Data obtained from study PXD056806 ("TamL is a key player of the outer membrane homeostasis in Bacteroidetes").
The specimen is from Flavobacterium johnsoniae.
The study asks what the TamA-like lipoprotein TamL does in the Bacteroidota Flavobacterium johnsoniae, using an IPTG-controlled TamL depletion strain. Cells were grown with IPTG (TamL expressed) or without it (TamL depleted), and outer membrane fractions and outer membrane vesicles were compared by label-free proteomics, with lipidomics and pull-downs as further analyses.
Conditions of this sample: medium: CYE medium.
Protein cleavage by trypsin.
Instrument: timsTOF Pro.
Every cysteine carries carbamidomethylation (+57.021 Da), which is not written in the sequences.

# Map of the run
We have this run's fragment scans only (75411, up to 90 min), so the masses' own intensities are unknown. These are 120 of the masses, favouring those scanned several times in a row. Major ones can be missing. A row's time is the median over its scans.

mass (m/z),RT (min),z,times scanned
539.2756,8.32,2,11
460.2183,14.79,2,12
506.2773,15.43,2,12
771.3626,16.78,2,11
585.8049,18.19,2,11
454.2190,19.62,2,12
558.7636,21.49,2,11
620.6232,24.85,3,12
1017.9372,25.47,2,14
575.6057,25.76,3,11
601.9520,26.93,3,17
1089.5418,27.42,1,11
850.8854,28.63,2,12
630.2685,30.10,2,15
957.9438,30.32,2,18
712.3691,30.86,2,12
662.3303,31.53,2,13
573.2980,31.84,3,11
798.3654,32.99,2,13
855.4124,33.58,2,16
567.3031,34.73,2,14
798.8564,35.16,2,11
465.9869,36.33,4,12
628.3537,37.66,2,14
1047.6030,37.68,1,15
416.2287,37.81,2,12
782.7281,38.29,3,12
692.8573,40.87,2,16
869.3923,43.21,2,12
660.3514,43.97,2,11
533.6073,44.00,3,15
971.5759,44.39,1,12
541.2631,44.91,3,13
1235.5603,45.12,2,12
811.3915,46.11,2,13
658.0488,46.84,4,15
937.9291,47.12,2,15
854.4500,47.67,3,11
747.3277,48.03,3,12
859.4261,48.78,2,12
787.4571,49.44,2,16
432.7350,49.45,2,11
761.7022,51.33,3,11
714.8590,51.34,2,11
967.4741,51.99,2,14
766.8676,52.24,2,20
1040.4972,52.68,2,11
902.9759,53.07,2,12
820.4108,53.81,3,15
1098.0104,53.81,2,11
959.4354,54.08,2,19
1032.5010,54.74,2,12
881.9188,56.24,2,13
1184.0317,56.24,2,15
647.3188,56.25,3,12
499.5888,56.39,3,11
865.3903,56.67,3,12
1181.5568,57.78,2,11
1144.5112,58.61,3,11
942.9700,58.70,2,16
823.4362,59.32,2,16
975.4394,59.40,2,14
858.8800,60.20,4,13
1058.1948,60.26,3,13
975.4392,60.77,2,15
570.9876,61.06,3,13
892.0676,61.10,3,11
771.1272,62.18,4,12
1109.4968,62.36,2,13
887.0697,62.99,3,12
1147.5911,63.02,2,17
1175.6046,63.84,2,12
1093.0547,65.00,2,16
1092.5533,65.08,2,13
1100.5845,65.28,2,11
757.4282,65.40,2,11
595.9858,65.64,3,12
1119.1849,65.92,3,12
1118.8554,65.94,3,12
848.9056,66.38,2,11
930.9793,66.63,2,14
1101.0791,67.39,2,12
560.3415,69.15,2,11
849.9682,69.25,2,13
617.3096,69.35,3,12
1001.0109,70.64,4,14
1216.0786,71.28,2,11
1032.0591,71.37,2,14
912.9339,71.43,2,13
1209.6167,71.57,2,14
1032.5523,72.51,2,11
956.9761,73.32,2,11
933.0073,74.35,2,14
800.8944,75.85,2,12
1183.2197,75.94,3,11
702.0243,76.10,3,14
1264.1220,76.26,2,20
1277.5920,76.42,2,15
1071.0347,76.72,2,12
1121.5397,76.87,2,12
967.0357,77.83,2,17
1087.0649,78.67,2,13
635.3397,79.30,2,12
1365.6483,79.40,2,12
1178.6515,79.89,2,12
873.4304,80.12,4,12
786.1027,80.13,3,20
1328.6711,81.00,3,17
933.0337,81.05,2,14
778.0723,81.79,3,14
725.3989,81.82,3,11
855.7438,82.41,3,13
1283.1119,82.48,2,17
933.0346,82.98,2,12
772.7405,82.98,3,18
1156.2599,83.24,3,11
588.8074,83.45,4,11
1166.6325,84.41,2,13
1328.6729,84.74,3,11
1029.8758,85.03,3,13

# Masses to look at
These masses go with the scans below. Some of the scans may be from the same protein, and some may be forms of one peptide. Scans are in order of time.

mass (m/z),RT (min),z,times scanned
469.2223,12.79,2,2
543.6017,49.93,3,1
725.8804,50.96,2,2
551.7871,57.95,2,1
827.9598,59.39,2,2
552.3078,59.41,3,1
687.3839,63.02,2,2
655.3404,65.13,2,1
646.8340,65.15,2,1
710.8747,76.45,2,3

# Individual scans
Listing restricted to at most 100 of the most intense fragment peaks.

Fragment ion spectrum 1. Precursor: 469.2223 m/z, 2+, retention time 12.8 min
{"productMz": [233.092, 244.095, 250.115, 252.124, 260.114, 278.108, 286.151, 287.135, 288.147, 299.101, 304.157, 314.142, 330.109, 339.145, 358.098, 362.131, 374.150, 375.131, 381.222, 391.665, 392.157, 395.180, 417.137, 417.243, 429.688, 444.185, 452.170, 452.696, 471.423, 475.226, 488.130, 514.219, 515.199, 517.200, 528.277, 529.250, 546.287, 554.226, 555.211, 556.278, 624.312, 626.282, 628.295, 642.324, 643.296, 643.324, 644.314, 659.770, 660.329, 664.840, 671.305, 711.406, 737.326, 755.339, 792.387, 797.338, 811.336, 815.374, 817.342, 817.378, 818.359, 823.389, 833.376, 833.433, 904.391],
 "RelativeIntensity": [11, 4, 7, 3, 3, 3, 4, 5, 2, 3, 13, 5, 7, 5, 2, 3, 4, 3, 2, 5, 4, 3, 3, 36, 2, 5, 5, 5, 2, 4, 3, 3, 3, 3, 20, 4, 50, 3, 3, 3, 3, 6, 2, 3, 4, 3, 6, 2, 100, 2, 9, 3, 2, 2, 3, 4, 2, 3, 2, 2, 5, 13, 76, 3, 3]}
Call: NYNEIER
Conf.: very high
Ions assigned: 304.157 [y2] | 417.243 [y3] | 546.287 [y4] | 660.329 [y5] | 823.389 [y6] | 278.108 [b2] | 392.157 [b3] | 286.151 [y2-H2O] | 287.135 [y2-NH3] | 528.277 [y4-H2O] | 529.250 [y4-NH3] | 642.324 [y5-H2O] | 643.296 [y5-NH3] | 374.150 [b3-H2O] | 375.131 [b3-NH3] | 250.115 [a2]

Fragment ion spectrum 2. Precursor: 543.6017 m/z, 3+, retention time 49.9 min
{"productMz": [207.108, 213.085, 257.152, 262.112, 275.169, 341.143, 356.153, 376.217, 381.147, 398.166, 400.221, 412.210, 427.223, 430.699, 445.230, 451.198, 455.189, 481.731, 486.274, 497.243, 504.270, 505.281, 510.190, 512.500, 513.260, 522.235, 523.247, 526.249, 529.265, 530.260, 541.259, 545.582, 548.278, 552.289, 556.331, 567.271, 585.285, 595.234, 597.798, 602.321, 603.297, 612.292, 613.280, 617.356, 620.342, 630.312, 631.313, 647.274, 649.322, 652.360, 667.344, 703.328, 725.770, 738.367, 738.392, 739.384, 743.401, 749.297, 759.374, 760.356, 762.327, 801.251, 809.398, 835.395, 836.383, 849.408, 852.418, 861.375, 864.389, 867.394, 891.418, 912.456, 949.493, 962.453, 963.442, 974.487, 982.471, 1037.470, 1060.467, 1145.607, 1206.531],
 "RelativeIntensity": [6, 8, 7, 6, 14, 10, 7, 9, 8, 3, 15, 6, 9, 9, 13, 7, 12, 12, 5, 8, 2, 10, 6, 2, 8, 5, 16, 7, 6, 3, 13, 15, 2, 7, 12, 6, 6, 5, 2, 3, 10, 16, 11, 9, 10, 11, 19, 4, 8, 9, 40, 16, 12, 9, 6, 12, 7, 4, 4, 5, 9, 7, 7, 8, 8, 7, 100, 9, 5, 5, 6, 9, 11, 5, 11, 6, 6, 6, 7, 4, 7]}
Call: TEITNAFNAYQTQK
Conf.: very high
Ions assigned: 275.169 [y2] | 376.217 [y3] | 504.270 [y4] | 667.344 [y5] | 738.367 [y6] | 852.418 [y7] | 445.230 [b4] | 630.312 [b6] | 891.418 [b8] | 962.453 [b9] | 486.274 [y4-H2O] | 649.322 [y5-H2O] | 835.395 [y7-NH3] | 982.471 [y8-NH3] | 213.085 [b2-H2O] | 427.223 [b4-H2O] | 541.259 [b5-H2O] | 612.292 [b6-H2O] | 613.280 [b6-NH3] | 759.374 [b7-H2O] | 760.356 [b7-NH3]

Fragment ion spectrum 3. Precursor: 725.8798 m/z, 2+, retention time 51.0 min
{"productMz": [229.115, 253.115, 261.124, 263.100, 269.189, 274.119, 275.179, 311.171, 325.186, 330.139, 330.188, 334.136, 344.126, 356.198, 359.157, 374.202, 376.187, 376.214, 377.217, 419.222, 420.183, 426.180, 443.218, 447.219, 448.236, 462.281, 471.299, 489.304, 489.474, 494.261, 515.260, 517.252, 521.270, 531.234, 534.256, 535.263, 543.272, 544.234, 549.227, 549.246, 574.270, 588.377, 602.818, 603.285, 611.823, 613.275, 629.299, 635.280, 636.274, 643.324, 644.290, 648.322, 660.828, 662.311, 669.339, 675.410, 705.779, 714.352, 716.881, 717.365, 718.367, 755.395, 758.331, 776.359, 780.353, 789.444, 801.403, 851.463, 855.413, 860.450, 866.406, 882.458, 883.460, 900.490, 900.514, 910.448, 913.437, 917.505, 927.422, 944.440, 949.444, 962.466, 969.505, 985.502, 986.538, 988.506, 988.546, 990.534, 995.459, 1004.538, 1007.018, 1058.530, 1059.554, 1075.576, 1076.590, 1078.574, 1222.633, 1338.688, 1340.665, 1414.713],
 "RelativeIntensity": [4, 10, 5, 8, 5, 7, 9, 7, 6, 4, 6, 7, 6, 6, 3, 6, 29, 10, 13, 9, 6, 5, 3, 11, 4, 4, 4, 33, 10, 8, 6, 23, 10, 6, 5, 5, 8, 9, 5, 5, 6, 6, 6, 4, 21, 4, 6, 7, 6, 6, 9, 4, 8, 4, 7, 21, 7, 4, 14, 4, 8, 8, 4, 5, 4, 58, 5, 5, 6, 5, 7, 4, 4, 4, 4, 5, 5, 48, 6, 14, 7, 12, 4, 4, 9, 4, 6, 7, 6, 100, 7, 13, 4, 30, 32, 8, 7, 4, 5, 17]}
Call: IDFASQNSVLTQK
Conf.: very high
Ions assigned: 376.214 [y3] | 489.304 [y4] | 588.377 [y5] | 675.410 [y6] | 789.444 [y7] | 917.505 [y8] | 1004.538 [y9] | 1075.576 [y10] | 1222.633 [y11] | 611.823 [y11^2+] | 669.339 [y12^2+] | 229.115 [b2] | 376.187 [b3] | 447.219 [b4] | 534.256 [b5] | 662.311 [b6] | 776.359 [b7] | 962.466 [b9] | 471.299 [y4-H2O] | 900.490 [y8-NH3] | 986.538 [y9-H2O] | 494.261 [y9-NH3^2+] | 602.818 [y11-H2O^2+] | 660.828 [y12-NH3^2+] | 944.440 [b9-H2O] | 1058.530 [b10-NH3] | 716.881 [p-H2O^2+] | 717.365 [p-NH3^2+] | 263.100 [internal DF] | 330.139 [internal SQN]

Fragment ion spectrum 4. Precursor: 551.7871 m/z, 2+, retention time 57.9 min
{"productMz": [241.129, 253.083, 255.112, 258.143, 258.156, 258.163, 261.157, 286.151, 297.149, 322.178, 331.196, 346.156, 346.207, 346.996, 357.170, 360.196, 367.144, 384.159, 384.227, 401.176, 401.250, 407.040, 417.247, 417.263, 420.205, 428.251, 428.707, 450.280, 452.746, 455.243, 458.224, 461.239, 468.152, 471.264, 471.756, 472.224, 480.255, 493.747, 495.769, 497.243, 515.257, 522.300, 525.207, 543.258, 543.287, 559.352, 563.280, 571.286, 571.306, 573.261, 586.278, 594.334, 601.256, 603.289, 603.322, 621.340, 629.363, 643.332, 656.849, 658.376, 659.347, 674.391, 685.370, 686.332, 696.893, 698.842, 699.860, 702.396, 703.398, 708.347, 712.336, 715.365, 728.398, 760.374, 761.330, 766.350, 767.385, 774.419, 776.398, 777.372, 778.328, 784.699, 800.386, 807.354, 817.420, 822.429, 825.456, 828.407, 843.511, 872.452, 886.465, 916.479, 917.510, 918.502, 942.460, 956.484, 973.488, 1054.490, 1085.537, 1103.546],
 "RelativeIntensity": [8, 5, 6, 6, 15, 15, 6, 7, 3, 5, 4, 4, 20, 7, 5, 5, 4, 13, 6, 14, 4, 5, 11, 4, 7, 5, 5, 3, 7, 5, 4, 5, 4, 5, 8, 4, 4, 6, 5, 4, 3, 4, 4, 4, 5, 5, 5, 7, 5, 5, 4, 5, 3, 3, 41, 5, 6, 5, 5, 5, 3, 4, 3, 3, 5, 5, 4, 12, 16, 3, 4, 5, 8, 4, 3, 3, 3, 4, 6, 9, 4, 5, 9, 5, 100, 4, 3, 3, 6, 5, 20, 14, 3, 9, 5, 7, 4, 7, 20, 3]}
Call: WVDVWAAQK
Conf.: very high
Ions assigned: 346.207 [y3] | 417.247 [y4] | 603.322 [y5] | 702.396 [y6] | 817.420 [y7] | 916.479 [y8] | 286.151 [b2] | 401.176 [b3] | 686.332 [b5] | 828.407 [b7] | 258.143 [y2-NH3] | 685.370 [y6-NH3] | 800.386 [y7-NH3] | 258.163 [a2]

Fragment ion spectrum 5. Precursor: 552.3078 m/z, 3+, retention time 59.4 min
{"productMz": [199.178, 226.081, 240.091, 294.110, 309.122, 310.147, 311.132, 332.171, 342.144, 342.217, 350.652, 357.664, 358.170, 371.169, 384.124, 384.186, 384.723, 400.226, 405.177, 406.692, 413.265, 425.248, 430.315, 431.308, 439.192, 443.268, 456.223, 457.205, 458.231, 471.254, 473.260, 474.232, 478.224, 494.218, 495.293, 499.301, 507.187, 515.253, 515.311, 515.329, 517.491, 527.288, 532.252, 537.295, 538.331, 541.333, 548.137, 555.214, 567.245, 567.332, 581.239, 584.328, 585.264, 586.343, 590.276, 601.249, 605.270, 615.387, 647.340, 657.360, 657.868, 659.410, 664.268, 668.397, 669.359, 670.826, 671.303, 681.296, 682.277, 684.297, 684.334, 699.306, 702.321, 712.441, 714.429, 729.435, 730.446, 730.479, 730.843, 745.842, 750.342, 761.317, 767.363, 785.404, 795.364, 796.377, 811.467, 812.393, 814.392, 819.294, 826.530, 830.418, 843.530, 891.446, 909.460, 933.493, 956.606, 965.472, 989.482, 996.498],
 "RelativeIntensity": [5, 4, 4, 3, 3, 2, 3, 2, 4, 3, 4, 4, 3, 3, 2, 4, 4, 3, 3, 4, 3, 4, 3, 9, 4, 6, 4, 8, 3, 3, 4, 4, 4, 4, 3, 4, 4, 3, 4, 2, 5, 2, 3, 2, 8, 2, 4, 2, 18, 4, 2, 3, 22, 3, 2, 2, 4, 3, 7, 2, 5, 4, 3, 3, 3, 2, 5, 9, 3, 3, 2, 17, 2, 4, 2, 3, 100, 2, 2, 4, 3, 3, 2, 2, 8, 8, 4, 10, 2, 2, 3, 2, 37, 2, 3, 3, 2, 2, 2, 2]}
Call: QQAEQNLIATQGLIK
Conf.: high
Ions assigned: 659.410 [y6] | 730.446 [y7] | 843.530 [y8] | 956.606 [y9] | 457.205 [b4] | 585.264 [b5] | 699.306 [b6] | 812.393 [b7] | 541.333 [y5-NH3] | 712.441 [y7-H2O] | 413.265 [y8-H2O^2+] | 311.132 [b3-NH3] | 439.192 [b4-H2O] | 681.296 [b6-H2O] | 682.277 [b6-NH3] | 795.364 [b7-NH3] | 358.170 [internal ATQG]

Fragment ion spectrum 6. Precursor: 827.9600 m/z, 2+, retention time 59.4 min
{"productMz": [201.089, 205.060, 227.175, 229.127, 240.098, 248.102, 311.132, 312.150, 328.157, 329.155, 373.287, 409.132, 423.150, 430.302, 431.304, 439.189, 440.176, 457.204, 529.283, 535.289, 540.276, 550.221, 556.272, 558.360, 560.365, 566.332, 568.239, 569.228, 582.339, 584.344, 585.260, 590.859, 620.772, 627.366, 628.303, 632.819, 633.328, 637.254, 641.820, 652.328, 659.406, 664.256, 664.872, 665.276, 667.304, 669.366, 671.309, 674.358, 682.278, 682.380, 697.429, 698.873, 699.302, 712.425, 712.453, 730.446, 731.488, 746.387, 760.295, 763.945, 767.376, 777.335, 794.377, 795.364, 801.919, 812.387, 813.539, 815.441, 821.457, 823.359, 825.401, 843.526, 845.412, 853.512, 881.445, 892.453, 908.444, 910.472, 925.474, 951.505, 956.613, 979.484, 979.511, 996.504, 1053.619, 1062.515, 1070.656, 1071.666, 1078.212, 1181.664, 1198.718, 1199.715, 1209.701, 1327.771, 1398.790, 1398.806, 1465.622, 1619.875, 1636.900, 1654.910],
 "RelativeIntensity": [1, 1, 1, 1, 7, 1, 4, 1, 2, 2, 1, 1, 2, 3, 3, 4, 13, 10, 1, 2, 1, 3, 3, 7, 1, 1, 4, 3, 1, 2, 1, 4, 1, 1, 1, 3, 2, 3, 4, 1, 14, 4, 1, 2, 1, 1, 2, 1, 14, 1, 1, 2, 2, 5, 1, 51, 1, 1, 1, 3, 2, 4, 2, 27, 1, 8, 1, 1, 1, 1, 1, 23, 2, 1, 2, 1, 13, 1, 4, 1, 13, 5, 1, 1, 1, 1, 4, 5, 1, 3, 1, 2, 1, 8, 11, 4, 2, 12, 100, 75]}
Same neutral mass as scan 5, in a different charge state and at about the same time. Shared peaks include that scan's b4, b5, b6, b7, y6, y7, y8 and y9.
Call: QQAEQNLIATQGLIK
Conf.: very high
Ions assigned: 373.287 [y3] | 430.302 [y4] | 558.360 [y5] | 659.406 [y6] | 730.446 [y7] | 843.526 [y8] | 956.613 [y9] | 1070.656 [y10] | 1198.718 [y11] | 1327.771 [y12] | 1398.790 [y13] | 328.157 [b3] | 457.204 [b4] | 585.260 [b5] | 699.302 [b6] | 812.387 [b7] | 925.474 [b8] | 996.504 [b9] | 712.425 [y7-H2O] | 1053.619 [y10-NH3] | 590.859 [y11-H2O^2+] | 240.098 [b2-NH3] | 311.132 [b3-NH3] | 439.189 [b4-H2O] | 440.176 [b4-NH3] | 568.239 [b5-NH3] | 682.278 [b6-NH3] | 794.377 [b7-H2O] | 795.364 [b7-NH3] | 908.444 [b8-NH3] | 979.484 [b9-NH3] | 229.127 [a2] | 671.309 [a6] | 1654.910 [p] | 201.089 [internal AE] | 227.175 [internal LI] | 1071.666 [y10 13C] | 1199.715 [y11 13C]

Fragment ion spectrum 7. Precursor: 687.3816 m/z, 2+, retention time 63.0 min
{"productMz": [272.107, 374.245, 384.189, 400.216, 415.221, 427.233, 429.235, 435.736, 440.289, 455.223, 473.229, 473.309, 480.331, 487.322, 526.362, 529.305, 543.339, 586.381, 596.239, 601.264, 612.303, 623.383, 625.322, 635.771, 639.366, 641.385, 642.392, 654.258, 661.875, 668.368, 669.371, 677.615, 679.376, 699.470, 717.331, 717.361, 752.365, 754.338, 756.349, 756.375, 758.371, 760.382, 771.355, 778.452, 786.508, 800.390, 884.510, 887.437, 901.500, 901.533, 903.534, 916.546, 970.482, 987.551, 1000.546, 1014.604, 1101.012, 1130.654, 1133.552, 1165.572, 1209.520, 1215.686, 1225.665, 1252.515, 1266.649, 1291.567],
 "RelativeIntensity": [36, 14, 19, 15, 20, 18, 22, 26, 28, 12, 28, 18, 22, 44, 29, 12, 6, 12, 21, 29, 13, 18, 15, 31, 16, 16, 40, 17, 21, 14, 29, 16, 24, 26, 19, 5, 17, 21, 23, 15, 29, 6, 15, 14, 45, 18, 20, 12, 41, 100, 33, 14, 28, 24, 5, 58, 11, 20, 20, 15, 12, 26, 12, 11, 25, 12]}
Call: ASSNLDSLVIINK
Conf.: very high
Ions assigned: 374.245 [y3] | 487.322 [y4] | 586.381 [y5] | 699.470 [y6] | 786.508 [y7] | 901.533 [y8] | 1014.604 [y9] | 1215.686 [y11] | 473.229 [b5] | 887.437 [b9] | 1000.546 [b10] | 884.510 [y8-NH3] | 455.223 [b5-H2O] | 771.355 [b8-NH3] | 429.235 [internal LDSL]

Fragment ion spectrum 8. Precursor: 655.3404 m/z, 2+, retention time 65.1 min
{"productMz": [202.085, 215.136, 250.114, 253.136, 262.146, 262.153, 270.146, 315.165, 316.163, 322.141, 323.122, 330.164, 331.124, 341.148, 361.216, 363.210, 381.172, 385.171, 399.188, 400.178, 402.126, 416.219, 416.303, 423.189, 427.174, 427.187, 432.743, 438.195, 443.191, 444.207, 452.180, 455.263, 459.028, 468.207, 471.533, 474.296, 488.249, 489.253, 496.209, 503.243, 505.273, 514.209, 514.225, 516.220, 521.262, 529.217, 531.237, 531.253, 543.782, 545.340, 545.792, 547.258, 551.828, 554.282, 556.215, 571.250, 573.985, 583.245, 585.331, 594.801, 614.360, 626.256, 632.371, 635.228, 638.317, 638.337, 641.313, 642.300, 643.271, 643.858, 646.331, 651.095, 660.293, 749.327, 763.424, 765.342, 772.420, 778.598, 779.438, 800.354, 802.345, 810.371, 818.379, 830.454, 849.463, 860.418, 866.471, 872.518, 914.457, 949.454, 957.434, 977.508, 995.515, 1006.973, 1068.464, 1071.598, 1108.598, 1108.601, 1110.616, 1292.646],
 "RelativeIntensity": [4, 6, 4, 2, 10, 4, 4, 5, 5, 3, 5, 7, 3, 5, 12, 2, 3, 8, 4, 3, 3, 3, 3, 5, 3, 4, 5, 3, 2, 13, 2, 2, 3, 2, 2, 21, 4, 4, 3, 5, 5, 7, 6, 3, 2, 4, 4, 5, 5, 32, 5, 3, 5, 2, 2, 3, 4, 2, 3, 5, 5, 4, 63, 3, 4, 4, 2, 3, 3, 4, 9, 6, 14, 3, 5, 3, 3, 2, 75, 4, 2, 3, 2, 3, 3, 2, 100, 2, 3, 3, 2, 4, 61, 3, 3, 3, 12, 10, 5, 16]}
Call: SNLESFSALVSR
Conf.: very high
Ions assigned: 262.153 [y2] | 361.216 [y3] | 474.296 [y4] | 545.340 [y5] | 632.371 [y6] | 779.438 [y7] | 866.471 [y8] | 995.515 [y9] | 1108.601 [y10] | 202.085 [b2] | 315.165 [b3] | 444.207 [b4] | 531.237 [b5] | 765.342 [b7] | 949.454 [b9] | 614.360 [y6-H2O] | 849.463 [y8-NH3] | 977.508 [y9-H2O] | 489.253 [y9-H2O^2+] | 545.792 [y10-H2O^2+] | 427.187 [b4-NH3] | 514.209 [b5-NH3] | 660.293 [b6-H2O] | 818.379 [b8-H2O] | 503.243 [a5] | 646.331 [p-H2O^2+] | 322.141 [internal SFS] | 330.164 [internal LES]

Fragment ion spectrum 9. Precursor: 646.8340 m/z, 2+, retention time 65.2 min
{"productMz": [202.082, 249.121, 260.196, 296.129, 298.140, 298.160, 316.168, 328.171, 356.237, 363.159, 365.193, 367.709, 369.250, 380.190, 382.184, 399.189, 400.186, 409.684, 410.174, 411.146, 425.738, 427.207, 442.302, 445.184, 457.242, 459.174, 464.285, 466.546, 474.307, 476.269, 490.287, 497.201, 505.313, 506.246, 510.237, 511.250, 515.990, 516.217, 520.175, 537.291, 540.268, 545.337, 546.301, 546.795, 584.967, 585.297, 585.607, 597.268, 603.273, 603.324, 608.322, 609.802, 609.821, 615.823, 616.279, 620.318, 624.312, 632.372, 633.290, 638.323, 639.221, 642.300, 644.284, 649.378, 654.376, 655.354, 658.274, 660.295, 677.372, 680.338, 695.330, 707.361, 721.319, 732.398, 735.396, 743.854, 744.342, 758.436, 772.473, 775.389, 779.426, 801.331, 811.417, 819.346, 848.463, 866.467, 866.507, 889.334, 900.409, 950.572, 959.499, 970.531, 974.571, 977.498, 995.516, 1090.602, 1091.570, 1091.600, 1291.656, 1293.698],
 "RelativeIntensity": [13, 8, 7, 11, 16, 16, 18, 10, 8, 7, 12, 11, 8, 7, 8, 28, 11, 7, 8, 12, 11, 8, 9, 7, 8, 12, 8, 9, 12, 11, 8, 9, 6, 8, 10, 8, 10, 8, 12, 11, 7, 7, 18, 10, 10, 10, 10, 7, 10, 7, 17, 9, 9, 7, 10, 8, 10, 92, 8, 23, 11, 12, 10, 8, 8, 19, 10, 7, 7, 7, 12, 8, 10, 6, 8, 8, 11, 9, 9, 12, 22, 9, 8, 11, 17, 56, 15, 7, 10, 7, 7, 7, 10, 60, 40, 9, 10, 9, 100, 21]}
Call: none found

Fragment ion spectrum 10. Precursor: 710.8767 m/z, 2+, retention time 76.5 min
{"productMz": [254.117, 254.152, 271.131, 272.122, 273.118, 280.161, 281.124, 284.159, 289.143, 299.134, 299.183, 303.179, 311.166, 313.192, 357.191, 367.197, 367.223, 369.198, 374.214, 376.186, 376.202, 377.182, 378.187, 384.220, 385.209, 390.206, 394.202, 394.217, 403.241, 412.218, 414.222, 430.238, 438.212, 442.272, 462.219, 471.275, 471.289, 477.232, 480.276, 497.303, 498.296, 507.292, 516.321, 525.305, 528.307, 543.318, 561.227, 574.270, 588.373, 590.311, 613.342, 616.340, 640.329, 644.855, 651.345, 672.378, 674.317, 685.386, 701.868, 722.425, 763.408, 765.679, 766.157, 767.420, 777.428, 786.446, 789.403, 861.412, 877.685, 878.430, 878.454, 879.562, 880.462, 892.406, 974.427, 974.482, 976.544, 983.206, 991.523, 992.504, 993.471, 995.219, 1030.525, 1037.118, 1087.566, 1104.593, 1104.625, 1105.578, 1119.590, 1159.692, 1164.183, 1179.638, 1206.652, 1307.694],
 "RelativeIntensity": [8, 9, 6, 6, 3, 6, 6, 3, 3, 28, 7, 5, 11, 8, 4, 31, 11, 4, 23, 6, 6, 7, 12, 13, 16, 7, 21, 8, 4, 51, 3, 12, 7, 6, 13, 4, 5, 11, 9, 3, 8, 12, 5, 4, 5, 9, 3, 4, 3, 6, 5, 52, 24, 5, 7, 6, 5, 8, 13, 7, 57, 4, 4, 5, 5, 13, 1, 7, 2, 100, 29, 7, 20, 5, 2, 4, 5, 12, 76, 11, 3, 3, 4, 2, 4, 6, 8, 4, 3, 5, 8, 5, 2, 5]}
Call: GGTTIIDFLEAQR
Conf.: very high
Ions assigned: 303.179 [y2] | 374.214 [y3] | 616.340 [y5] | 763.408 [y6] | 878.430 [y7] | 991.523 [y8] | 1104.593 [y9] | 543.318 [b6] | 357.191 [y3-NH3] | 861.412 [y7-NH3] | 974.482 [y8-NH3] | 1087.566 [y9-NH3] | 644.855 [y11-H2O^2+] | 299.134 [b4-H2O] | 412.218 [b5-H2O] | 525.305 [b6-H2O] | 640.329 [b7-H2O] | 701.868 [p-H2O^2+] | 376.186 [internal IDF]

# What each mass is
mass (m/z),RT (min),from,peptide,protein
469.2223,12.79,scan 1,NYNEIER,Outer membrane efflux protein (A5FBD6)
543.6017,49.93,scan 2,TEITNAFNAYQTQK,Outer membrane efflux protein (A5FBD6)
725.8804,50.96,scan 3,IDFASQNSVLTQK,Outer membrane efflux protein (A5FBD6)
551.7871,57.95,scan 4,WVDVWAAQK,Outer membrane efflux protein (A5FBD6)
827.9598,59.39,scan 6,QQAEQNLIATQGLIK,Outer membrane efflux protein (A5FBD6)
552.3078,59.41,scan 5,QQAEQNLIATQGLIK,Outer membrane efflux protein (A5FBD6)
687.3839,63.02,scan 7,ASSNLDSLVIINK,Outer membrane efflux protein (A5FBD6)
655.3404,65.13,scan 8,SNLESFSALVSR,Outer membrane efflux protein (A5FBD6)
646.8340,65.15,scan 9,unknown,-
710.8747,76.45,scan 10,GGTTIIDFLEAQR,Outer membrane efflux protein (A5FBD6)

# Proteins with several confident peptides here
- Scans 1, 2, 3, 4, 5, 6, 7, 8 and 10: 8 peptides of Outer membrane efflux protein (Fjoh_4485, A5FBD6). These scans cover residues 111-130, 140-148, 156-168, 315-355 and 370-382 of its 417 residues.